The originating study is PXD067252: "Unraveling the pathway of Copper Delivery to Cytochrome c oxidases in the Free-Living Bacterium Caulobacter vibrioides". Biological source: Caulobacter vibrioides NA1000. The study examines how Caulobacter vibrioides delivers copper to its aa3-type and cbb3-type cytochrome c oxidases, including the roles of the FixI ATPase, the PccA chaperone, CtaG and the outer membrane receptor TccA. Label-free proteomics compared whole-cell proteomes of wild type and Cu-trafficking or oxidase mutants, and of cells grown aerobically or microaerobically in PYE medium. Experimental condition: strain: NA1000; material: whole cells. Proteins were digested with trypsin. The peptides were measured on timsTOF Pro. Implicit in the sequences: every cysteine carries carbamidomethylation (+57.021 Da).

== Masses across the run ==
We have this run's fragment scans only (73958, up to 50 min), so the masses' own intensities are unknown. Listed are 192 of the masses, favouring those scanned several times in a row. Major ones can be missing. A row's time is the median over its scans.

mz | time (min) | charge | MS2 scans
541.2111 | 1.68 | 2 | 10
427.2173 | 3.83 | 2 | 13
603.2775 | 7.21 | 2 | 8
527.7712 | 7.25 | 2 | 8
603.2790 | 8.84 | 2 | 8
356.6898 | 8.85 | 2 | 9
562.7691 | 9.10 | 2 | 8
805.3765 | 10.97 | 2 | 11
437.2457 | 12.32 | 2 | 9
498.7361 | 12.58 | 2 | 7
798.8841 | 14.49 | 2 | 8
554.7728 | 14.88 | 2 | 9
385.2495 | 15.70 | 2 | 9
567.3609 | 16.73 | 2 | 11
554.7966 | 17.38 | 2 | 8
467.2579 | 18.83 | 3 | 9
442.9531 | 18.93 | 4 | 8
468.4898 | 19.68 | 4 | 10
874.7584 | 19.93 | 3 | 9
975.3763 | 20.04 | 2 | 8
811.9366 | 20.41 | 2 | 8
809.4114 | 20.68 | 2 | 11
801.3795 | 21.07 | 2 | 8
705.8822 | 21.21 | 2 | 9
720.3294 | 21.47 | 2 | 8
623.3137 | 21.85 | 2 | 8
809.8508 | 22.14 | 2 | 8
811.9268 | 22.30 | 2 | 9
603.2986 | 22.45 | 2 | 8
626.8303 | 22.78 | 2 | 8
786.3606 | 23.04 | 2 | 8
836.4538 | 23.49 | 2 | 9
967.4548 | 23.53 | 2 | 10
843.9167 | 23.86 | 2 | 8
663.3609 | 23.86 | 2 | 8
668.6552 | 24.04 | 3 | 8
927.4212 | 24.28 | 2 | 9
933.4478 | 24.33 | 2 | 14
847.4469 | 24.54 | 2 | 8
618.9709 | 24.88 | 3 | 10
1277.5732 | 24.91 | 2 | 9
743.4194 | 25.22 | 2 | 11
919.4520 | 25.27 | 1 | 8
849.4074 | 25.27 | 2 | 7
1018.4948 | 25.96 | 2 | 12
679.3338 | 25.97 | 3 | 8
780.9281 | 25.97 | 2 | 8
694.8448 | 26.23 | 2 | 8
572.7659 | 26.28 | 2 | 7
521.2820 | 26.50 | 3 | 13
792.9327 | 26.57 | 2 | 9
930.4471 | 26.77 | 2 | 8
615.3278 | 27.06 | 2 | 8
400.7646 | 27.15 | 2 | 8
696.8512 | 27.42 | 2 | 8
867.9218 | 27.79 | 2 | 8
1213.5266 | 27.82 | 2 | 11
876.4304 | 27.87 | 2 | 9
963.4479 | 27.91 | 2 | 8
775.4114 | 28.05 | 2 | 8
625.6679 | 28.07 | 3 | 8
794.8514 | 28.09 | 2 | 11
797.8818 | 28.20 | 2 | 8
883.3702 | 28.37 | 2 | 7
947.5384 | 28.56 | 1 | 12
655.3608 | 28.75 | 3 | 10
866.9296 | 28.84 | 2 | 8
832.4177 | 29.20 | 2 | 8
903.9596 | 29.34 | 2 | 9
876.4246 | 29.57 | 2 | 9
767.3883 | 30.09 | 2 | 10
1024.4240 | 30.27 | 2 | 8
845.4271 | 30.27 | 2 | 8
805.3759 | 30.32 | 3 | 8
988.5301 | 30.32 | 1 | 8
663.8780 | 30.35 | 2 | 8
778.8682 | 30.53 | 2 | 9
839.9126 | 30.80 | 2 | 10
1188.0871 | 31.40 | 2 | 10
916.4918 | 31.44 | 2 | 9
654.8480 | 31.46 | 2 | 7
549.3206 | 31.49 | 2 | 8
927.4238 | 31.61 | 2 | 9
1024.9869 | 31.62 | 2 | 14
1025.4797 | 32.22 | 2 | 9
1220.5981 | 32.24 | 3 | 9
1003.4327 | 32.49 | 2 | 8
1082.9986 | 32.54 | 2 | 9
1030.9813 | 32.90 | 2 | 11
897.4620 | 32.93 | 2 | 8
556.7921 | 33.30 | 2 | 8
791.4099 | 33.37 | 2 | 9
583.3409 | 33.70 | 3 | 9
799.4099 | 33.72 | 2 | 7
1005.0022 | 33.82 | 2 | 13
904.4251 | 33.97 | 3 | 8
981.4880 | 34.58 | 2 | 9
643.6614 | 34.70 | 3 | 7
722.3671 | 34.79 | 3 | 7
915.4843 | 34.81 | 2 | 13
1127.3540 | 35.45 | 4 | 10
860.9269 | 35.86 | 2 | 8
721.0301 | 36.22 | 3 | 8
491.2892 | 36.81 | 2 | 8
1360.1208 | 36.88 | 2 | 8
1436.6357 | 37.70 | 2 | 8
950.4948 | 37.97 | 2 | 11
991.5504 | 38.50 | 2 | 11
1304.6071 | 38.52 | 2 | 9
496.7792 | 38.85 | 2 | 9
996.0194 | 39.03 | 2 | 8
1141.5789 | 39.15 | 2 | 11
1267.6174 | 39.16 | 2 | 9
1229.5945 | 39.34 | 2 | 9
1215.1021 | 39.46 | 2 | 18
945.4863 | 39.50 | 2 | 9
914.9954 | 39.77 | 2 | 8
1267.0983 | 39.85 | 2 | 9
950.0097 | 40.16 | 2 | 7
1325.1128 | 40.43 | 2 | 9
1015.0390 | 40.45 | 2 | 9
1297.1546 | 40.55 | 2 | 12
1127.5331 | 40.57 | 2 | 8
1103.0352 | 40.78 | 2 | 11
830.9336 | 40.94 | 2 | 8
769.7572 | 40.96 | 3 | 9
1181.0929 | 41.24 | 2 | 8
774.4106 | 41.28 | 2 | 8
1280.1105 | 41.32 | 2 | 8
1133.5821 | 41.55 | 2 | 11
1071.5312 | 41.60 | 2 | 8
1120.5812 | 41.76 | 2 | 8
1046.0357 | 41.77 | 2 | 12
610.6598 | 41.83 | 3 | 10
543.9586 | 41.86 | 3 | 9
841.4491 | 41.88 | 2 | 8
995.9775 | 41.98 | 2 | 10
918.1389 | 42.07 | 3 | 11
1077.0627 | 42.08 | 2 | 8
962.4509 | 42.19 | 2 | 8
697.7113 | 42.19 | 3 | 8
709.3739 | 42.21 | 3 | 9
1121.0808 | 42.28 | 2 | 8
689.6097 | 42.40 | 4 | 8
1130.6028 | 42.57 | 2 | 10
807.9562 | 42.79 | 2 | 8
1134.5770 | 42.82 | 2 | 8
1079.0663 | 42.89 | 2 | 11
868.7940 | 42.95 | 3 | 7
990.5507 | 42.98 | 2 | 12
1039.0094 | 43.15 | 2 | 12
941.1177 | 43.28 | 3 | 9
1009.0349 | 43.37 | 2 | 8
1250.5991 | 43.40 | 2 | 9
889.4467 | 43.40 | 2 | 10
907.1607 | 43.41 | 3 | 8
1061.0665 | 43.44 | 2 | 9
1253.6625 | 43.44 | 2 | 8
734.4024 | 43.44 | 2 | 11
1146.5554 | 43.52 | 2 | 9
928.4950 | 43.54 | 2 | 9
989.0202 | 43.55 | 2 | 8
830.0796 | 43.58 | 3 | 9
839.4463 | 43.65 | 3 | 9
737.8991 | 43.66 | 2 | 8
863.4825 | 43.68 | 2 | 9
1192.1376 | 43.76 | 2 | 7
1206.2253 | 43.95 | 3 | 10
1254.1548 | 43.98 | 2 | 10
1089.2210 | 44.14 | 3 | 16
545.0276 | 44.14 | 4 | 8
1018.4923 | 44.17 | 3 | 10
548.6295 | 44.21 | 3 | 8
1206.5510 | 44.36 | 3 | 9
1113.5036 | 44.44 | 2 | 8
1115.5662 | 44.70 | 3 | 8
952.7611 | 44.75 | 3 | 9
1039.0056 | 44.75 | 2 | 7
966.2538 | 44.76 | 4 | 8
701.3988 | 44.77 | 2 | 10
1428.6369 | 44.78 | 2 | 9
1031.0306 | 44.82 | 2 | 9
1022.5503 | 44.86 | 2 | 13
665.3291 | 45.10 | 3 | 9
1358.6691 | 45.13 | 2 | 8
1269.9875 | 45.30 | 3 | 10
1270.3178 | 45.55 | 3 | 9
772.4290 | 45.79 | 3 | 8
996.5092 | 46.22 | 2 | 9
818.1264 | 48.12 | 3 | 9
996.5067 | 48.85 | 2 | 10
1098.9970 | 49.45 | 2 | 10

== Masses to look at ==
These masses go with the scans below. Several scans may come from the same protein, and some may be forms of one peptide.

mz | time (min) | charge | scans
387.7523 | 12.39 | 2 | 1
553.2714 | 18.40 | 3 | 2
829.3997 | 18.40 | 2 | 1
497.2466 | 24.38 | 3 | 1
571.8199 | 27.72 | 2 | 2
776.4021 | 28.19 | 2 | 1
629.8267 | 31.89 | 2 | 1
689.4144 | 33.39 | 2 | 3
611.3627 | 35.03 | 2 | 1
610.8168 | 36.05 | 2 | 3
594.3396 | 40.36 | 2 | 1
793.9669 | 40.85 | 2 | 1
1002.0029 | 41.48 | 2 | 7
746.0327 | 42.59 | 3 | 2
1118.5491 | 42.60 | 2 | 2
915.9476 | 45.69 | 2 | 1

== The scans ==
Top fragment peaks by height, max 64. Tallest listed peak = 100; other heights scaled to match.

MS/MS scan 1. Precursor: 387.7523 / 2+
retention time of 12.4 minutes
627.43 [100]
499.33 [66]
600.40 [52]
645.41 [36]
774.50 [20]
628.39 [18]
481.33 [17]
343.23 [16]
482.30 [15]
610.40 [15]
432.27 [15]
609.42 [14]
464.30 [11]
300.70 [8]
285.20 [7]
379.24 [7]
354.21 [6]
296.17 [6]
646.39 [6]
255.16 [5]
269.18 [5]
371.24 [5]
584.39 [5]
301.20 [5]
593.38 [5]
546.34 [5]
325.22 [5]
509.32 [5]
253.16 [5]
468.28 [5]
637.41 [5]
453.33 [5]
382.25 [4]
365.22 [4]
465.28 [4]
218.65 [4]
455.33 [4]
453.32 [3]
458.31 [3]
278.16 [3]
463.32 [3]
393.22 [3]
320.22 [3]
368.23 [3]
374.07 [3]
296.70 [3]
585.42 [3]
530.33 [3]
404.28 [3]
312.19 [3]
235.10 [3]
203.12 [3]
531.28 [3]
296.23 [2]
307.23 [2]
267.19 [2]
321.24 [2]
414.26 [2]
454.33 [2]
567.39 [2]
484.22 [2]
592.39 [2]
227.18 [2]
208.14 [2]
Ion assignments: none
Proposed peptides: unknown

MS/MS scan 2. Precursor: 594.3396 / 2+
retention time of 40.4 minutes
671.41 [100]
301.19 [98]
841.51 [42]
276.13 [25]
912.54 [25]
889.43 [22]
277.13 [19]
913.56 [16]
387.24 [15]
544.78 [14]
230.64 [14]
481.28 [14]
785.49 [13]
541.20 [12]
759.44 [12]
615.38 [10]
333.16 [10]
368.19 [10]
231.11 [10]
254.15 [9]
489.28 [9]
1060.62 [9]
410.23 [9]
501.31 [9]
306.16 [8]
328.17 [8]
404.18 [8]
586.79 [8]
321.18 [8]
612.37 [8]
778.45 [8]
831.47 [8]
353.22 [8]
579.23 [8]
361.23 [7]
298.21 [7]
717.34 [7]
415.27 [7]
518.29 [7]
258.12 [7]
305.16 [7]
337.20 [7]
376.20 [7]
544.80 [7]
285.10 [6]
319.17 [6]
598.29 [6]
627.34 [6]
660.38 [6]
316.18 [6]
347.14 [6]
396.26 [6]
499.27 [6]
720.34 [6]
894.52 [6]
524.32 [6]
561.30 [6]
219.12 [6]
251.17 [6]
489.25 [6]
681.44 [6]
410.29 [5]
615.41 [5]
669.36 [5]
Ion assignments: 301.19 y3 +PGK; 501.31 y5 +SL; 671.41 y7 +GL; 841.51 y9 +GL; 912.54 y10 +A; 276.13 b3 +GAF; 404.18 b5 +AG; 258.12 b3-H2O; 499.27 b6-H2O; 669.36 b8-H2O
Proposed peptides:
- GAFAGLGLSLPGK, probability 0.99

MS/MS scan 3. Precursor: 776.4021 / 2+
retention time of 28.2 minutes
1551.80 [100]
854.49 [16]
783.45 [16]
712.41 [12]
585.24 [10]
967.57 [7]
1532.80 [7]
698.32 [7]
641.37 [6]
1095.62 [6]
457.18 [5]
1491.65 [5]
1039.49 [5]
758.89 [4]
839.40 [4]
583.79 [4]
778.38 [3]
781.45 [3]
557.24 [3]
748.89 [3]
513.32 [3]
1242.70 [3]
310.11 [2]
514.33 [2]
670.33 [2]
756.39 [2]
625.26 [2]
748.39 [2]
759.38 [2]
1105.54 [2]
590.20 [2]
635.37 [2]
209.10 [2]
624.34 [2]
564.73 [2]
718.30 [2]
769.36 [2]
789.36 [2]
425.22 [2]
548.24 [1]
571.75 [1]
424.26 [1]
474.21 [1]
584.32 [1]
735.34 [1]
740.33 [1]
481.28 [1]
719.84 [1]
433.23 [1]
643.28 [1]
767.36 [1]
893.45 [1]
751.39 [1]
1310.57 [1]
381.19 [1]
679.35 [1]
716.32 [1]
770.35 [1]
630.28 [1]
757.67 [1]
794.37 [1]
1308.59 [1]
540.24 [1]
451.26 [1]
Ion assignments: 513.32 y5; 641.37 y6 +Q; 712.41 y7 +A; 783.45 y8 +A; 854.49 y9 +A; 967.57 y10 +I; 1095.62 y11 +Q; 1242.70 y12 +F; 310.11 b3 +GHD; 457.18 b4 +F; 585.24 b5 +Q; 698.32 b6 +I; 769.36 b7 +A; 1039.49 b10 +AAQ; 624.34 y6-NH3; 557.24 a5; 670.33 a6; 1551.80 precursor
Proposed peptides:
- GHDFQIAAAQPAVAR, probability 0.99

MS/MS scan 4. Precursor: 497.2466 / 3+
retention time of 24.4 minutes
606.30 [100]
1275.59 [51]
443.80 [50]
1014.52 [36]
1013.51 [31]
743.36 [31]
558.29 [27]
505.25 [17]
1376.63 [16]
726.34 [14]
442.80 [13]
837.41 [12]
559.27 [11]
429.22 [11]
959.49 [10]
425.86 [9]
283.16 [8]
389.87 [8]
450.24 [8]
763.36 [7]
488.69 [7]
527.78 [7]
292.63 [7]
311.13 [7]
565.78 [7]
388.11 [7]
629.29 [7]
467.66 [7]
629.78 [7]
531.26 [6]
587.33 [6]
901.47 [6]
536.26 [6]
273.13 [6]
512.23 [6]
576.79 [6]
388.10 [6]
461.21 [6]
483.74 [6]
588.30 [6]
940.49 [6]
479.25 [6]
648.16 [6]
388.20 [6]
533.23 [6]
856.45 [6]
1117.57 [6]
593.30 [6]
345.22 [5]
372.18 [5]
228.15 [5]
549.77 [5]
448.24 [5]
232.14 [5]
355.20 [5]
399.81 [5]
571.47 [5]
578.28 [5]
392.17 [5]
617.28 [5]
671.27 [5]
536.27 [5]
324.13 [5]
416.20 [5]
Ion assignments: 232.14 y2 +GR; 345.22 y3 +L; 505.25 y4 +C; 606.30 y5 +T; 743.36 y6 +H; 372.18 y6 2+; 856.45 y7 +L; 479.25 y8 2+ +T; 1014.52 y9 +G; 558.29 y10 2+ +T; 1275.59 y11 +C; 1376.63 y12 +T; 533.23 b5; 588.30 y5-H2O; 726.34 y6-NH3; 549.77 y10-NH3 2+; 629.29 y11-H2O 2+; 629.78 y11-NH3 2+; 512.23 LHTC internal
Proposed peptides:
- LTCTGTLHTCLGR, probability 0.99

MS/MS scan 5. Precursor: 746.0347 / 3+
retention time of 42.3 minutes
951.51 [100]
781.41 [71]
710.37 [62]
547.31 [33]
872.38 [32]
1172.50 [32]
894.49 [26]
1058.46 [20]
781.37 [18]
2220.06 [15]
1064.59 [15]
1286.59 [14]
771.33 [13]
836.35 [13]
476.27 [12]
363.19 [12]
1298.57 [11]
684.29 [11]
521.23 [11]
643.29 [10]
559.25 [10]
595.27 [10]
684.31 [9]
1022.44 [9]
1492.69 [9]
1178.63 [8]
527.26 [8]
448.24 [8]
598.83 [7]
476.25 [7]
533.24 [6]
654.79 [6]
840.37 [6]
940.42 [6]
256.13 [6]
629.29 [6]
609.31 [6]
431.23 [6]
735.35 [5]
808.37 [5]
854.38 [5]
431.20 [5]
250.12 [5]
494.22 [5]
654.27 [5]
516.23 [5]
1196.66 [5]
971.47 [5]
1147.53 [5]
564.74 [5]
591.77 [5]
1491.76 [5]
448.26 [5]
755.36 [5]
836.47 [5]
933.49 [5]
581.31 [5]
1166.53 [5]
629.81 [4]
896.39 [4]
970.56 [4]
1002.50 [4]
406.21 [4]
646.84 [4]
Ion assignments: 363.19 y3 +TDK; 476.27 y4 +L; 547.31 y5 +A; 710.37 y6 +Y; 781.41 y7 +A; 894.49 y8 +L; 951.51 y9 +G; 476.25 y9 2+; 1064.59 y10 +L; 1178.63 y11 +N; 406.21 b3 +NYK; 521.23 b4 +D; 684.29 b5 +Y; 771.33 b6 +S; 872.38 b7 +T; 1058.46 b8 +W; 1172.50 b9 +N; 643.29 b10 2+ +L; 933.49 y9-H2O; 581.31 y11-NH3 2+; 971.47 y17-NH3 2+; 755.36 b13-NH3 2+; 250.12 a2; 494.22 KDYS internal
Proposed peptides:
- NYKDYSTWNLGLAYALTDK, probability 0.99

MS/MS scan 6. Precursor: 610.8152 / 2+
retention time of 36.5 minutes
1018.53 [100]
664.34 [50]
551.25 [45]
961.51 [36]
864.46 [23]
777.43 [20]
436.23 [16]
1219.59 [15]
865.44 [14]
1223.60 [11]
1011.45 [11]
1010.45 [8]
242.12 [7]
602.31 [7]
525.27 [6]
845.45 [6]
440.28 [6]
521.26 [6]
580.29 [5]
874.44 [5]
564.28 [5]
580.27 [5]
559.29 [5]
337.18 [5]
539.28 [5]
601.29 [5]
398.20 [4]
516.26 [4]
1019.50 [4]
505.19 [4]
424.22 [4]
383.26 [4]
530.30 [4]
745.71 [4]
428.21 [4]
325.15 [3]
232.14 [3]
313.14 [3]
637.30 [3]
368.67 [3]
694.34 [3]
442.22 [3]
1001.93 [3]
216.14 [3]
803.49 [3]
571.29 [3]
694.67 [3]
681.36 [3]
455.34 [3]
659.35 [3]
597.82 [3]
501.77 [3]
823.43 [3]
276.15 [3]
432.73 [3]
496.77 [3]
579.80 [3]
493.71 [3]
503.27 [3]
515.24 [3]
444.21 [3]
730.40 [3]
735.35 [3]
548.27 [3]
Ion assignments: 232.14 y2 +GR; 436.23 y4 +GF; 551.25 y5 +D; 664.34 y6 +I; 777.43 y7 +L; 864.46 y8 +S; 432.73 y8 2+; 961.51 y9 +P; 1018.53 y10 +G; 444.21 b5; 424.22 y8-NH3 2+; 242.12 b3-H2O; 539.28 b6-H2O; 602.31 precursor-NH3 2+
Proposed peptides:
- TTGPSLIDGFGR, probability 0.99

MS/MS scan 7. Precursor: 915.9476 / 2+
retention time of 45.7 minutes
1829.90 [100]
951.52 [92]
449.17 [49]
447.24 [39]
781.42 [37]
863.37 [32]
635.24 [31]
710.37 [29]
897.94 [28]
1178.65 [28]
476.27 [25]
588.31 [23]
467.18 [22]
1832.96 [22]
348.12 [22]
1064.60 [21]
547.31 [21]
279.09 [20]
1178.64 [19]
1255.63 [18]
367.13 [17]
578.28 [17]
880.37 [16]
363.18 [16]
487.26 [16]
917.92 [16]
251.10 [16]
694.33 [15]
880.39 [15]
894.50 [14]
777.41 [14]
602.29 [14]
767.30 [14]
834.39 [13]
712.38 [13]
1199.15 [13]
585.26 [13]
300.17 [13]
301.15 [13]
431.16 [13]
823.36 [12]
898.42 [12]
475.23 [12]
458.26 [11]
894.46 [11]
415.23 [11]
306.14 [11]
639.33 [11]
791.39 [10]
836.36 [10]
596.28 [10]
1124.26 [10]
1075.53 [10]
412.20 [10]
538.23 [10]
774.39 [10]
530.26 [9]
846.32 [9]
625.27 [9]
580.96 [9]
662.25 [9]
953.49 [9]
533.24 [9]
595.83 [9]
Against scan 5, the neutral mass is about 405.20 Da lighter. Shared peaks include scan 5's y4, y5, y6, y7, y8, y9, y10 and y11. Moved by the same mass: scan 5's b5 to 279.09 (b2 here), b7 to 467.18 (b4 here), b9 to 767.30 (b6 here).
Ion assignments: 476.27 y4; 547.31 y5 +A; 710.37 y6 +Y; 781.42 y7 +A; 894.50 y8 +L; 951.52 y9 +G; 1064.60 y10 +L; 1178.64 y11 +N; 279.09 b2 +DY; 467.18 b4 +ST; 767.30 b6 +WN; 880.39 b7 +L; 458.26 y4-H2O; 348.12 b3-H2O; 449.17 b4-H2O; 635.24 b5-H2O; 863.37 b7-NH3; 251.10 a2; 538.23 YSTW internal
Proposed peptides:
- DYSTWNLGLAYALTDK, probability 0.99

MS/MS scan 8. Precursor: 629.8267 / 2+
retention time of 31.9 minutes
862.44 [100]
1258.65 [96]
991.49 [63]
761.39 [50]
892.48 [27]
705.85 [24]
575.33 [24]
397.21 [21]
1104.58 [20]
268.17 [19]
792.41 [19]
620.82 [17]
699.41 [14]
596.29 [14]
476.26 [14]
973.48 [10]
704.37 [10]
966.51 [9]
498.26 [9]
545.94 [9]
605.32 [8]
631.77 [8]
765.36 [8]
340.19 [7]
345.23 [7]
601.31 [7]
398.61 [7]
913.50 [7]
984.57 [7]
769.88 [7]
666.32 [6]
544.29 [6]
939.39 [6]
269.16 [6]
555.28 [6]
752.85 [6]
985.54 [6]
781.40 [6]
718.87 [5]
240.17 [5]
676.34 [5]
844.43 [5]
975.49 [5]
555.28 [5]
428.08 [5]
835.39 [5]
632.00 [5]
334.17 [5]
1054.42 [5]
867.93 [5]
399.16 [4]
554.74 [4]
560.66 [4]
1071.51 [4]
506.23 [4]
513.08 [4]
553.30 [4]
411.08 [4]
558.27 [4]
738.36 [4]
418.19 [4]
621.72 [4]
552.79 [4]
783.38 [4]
Ion assignments: 345.23 y3 +VAR; 476.26 y4 +M; 575.33 y5 +V; 704.37 y6 +E; 761.39 y7 +G; 862.44 y8 +T; 991.49 y9 +E; 1104.58 y10 +L; 552.79 y10 2+; 601.31 y11 2+ +P; 268.17 b3 +GPL; 397.21 b4 +E; 498.26 b5 +T; 555.28 b6 +G; 783.38 b8 +EV; 844.43 y8-H2O; 973.48 y9-H2O; 544.29 y10-NH3 2+; 666.32 b7-H2O; 240.17 a3; 620.82 precursor-H2O 2+; 1258.65 precursor
Proposed peptides:
- GPLETGEVMVAR, probability 0.99

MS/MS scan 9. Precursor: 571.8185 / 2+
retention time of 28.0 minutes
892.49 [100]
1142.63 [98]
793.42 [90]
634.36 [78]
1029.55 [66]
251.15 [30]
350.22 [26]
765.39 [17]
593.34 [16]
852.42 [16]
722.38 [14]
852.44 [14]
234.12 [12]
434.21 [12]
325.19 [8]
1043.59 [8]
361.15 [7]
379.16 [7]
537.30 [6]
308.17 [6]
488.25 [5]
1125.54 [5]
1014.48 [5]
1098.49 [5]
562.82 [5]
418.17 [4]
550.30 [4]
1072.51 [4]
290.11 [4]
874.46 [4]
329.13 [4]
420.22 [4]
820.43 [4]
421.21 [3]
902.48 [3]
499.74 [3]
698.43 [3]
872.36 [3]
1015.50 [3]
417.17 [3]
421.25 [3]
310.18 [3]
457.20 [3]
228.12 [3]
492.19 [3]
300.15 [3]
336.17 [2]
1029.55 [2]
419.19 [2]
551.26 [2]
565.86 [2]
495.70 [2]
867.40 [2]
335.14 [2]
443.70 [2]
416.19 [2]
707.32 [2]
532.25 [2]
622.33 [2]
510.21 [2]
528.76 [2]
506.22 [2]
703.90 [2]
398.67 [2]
Ion assignments: 593.34 y5; 722.38 y6 +E; 793.42 y7 +A; 892.49 y8 +V; 1029.55 y9 +H; 251.15 b2 +LH; 350.22 b3 +V; 421.25 b4 +A; 550.30 b5 +E; 874.46 y8-H2O; 562.82 precursor-H2O 2+; 1142.63 precursor; 300.15 VAE internal
Proposed peptides:
- LHVAEALAYR, probability 0.99

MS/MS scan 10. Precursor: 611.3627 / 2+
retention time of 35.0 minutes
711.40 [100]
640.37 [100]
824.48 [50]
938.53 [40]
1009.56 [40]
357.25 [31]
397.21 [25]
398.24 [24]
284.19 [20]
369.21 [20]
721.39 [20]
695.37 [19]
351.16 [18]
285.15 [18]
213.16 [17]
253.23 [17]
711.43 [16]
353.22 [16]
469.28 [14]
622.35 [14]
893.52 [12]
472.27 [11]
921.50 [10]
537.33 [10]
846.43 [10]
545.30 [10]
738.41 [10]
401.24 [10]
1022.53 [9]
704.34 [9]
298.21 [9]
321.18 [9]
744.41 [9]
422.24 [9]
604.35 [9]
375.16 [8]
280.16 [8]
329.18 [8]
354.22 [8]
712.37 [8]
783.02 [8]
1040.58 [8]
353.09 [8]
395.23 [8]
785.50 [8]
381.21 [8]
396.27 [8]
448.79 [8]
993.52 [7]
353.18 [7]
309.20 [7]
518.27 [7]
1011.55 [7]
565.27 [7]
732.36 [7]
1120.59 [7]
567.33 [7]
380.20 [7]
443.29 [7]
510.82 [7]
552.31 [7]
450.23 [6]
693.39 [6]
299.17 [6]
Ion assignments: 357.25 y3 +LPK; 472.27 y4 +D; 640.37 y6 +PA; 711.40 y7 +A; 824.48 y8 +L; 938.53 y9 +N; 1009.56 y10 +A; 213.16 b2 +IV; 284.19 b3 +A; 398.24 b4 +N; 622.35 y6-H2O; 693.39 y7-H2O; 921.50 y9-NH3; 381.21 b4-NH3; 285.15 VAN internal; 353.22 LAPA internal
Proposed peptides:
- IVANLAPADLPK, probability 0.99

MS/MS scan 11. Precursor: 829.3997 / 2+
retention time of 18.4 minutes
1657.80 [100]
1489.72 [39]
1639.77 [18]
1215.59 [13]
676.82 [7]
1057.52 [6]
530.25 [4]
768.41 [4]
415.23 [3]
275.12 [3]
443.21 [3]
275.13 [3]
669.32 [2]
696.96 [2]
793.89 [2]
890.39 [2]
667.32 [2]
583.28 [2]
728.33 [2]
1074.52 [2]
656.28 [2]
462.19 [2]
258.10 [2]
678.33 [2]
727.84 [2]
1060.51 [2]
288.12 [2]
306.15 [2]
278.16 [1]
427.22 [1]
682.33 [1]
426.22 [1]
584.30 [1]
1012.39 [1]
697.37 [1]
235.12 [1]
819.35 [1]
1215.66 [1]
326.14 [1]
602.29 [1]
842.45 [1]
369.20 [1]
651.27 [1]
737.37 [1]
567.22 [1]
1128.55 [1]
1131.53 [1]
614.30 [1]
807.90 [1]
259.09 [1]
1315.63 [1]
Ion assignments: 369.20 y3 +GHR; 426.22 y4 +G; 584.30 y6 +TG; 697.37 y7 +L; 768.41 y8 +A; 1057.52 y11 +SMA; 1128.55 y12 +A; 1215.59 y13 +S; 676.82 y14 2+ +H; 1489.72 y15 +H; 793.89 y16 2+ +P; 306.15 b3 +APH; 443.21 b4 +H; 530.25 b5 +S; 819.35 b8 +ASM; 890.39 b9 +A; 1074.52 b11 +AL; 583.28 b6-H2O; 278.16 a3; 1657.80 precursor
Proposed peptides:
- APHHSASMAALTGGGHR, probability 0.99

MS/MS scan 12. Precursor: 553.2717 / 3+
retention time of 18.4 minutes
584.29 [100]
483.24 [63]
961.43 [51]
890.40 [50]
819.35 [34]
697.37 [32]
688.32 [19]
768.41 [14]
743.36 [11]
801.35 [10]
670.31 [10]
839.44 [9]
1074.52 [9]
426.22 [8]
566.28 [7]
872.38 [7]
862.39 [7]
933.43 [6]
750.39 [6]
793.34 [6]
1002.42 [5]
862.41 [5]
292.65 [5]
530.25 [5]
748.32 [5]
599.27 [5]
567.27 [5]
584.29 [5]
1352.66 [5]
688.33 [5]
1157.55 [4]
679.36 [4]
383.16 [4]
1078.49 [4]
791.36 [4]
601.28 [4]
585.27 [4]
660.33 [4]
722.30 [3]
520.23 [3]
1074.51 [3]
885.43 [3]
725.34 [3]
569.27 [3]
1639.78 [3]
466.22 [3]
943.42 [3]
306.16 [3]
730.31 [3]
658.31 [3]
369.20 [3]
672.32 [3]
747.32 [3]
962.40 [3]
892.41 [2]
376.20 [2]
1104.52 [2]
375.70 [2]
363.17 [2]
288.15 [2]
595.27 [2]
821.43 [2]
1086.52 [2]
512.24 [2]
The same neutral mass as scan 11, at another charge and at about the same time. Shared peaks include scan 11's b8, b9, b11, y3, y4, y6, y7 and y8.
Ion assignments: 369.20 y3 +GHR; 426.22 y4 +G; 483.24 y5 +G; 584.29 y6 +T; 292.65 y6 2+; 697.37 y7 +L; 768.41 y8 +A; 839.44 y9 +A; 1352.66 y14; 306.16 b3 +APH; 530.25 b5 +HS; 601.28 b6 +A; 688.32 b7 +S; 819.35 b8 +M; 890.40 b9 +A; 961.43 b10 +A; 1074.52 b11 +L; 466.22 y5-NH3; 566.28 y6-H2O; 567.27 y6-NH3; 679.36 y7-H2O; 750.39 y8-H2O; 375.70 y8-H2O 2+; 821.43 y9-H2O; 288.15 b3-H2O; 512.24 b5-H2O; 670.31 b7-H2O; 801.35 b8-H2O; 872.38 b9-H2O; 943.42 b10-H2O; 1157.55 b12-H2O; 791.36 a8; 862.39 a9
Proposed peptides:
- APHHSASMAALTGGGHR, probability 0.99

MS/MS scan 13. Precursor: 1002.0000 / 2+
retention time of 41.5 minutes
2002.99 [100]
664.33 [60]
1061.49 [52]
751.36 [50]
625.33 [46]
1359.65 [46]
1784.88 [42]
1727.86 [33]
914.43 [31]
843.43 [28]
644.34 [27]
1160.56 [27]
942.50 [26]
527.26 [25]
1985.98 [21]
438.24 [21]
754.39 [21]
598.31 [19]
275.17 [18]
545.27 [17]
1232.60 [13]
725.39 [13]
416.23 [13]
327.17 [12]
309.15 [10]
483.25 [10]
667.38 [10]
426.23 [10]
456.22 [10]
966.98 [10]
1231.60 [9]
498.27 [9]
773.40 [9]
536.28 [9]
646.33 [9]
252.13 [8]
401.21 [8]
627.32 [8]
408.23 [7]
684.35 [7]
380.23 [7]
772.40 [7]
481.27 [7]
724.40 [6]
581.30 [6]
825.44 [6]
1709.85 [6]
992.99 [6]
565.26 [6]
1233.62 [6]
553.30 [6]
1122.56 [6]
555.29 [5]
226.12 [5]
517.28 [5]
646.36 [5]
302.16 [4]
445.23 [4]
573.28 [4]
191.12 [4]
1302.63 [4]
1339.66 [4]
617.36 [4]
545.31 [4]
Ion assignments: 275.17 y3 +AGK; 438.24 y4 +Y; 664.33 y6 +PE; 751.36 y7 +S; 914.43 y8 +Y; 1061.49 y9 +F; 1160.56 y10 +V; 1231.60 y11 +A; 1302.63 y12 +A; 1359.65 y13 +G; 1727.86 y17; 1784.88 y18 +G; 545.27 b6; 644.34 b7 +V; 772.40 b9 +GA; 843.43 b10 +A; 942.50 b11 +V; 1339.66 b14 +FYS; 1709.85 y17-H2O; 527.26 b6-H2O; 754.39 b9-H2O; 191.12 a2; 517.28 a6; 992.99 precursor-H2O 2+; 2002.99 precursor; 226.12 GPA internal; 327.17 GPAT internal; 426.23 PATVG internal; 1232.60 y11 iso1
Proposed peptides:
- AFGPATVGAAVFYSPEYAGK, probability 0.98

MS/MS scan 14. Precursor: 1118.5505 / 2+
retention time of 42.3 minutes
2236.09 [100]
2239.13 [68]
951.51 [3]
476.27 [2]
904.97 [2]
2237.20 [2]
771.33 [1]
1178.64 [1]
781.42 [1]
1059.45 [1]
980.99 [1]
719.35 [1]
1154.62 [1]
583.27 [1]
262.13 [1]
The same neutral mass as scan 5, in a different charge state and at about the same time. The peaks in common include scan 5's b6, y4, y7, y9 and y11.
Ion assignments: 262.13 y2 +DK; 476.27 y4 +LT; 781.42 y7 +AYA; 951.51 y9 +GL; 1178.64 y11 +NL; 771.33 b6; 719.35 b12-H2O 2+; 2236.09 precursor
Proposed peptides:
- NYKDYSTWNLGLAYALTDK, probability 0.90

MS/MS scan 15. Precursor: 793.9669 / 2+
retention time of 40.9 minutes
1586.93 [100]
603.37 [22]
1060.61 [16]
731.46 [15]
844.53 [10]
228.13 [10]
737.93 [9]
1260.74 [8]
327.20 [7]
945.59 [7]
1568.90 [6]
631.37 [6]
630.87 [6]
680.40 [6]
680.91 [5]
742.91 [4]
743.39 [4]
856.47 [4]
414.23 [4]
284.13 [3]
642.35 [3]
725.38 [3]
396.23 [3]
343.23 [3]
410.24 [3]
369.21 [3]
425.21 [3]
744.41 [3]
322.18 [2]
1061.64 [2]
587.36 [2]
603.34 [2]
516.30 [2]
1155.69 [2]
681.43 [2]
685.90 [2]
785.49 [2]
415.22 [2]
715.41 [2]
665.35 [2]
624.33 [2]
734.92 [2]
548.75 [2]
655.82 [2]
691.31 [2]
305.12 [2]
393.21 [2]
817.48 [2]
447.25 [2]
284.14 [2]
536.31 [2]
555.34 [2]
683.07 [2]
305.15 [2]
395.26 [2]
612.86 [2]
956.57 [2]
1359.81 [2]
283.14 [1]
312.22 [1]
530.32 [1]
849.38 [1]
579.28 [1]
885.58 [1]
Ion assignments: 322.18 y2 +FR; 603.37 y5 +PAL; 731.46 y6 +K; 844.53 y7 +L; 945.59 y8 +T; 1060.61 y9 +D; 587.36 y10 2+ +L; 1260.74 y11 +S; 630.87 y11 2+; 1359.81 y12 +V; 680.40 y12 2+; 228.13 b2 +IN; 327.20 b3 +V; 414.23 b4 +S; 642.35 b6 +LD; 743.39 b7 +T; 856.47 b8 +L; 1155.69 y10-H2O; 396.23 b4-H2O; 624.33 b6-H2O; 725.38 b7-H2O; 343.23 TLK internal; 631.37 y11 2+ iso1
Proposed peptides:
- INVSLDTLKPALFR, probability 0.99

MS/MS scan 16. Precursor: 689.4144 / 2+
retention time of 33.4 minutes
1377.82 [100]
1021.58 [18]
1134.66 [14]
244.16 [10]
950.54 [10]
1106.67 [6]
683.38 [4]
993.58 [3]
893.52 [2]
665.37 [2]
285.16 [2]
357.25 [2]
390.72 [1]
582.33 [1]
Ion assignments: 244.16 y2 +PK; 357.25 y3 +L; 1021.58 b10; 1134.66 b11 +L; 993.58 a10; 1106.67 a11; 1377.82 precursor
Proposed peptides:
- RIVANLAPADLPK, probability 0.60
- other, probability 0.40

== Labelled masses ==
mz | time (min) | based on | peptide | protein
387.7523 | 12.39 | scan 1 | no label | -
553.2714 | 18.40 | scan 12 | APHHSASMAALTGGGHR | chlI
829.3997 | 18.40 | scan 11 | APHHSASMAALTGGGHR | chlI
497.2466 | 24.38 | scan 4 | LTCTGTLHTCLGR | moaA
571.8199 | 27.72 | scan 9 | LHVAEALAYR | chlI
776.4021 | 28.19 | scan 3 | GHDFQIAAAQPAVAR | moaA
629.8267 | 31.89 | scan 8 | GPLETGEVMVAR | chlI
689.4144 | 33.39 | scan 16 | RIVANLAPADLPK (uncertain) | chlI, if the peptide is right
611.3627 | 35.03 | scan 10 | IVANLAPADLPK | chlI
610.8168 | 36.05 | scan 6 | TTGPSLIDGFGR | moaA
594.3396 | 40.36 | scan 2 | GAFAGLGLSLPGK | chlI
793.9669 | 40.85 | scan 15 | INVSLDTLKPALFR | moaA
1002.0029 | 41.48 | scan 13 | AFGPATVGAAVFYSPEYAGK | Porin (A0A0H3CBE4)
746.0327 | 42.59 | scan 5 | NYKDYSTWNLGLAYALTDK | Porin (A0A0H3CBE4)
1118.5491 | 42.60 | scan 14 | NYKDYSTWNLGLAYALTDK | Porin (A0A0H3CBE4)
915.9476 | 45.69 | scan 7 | DYSTWNLGLAYALTDK | Porin (A0A0H3CBE4)

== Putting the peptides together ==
- Scans 2, 8, 9, 10, 11 and 12: 5 peptides of Uncharacterized protein YifB (chlI, A0A0H3C2V3). These scans cover residues 50-62, 64-75, 267-283, 315-326 and 489-498 of its 535 residues. Scan 16 may belong here too.
- Scans 3, 4, 6 and 15: 4 peptides of GTP 3',8-cyclase (moaA, Q9AC48). These scans cover residues 18-29, 139-152, 283-295 and 328-342 of its 349 residues.
- Scans 5, 7, 13 and 14: 3 peptides of Porin (CCNA_02741, A0A0H3CBE4). These scans cover residues 130-149 and 181-199 of its 230 residues.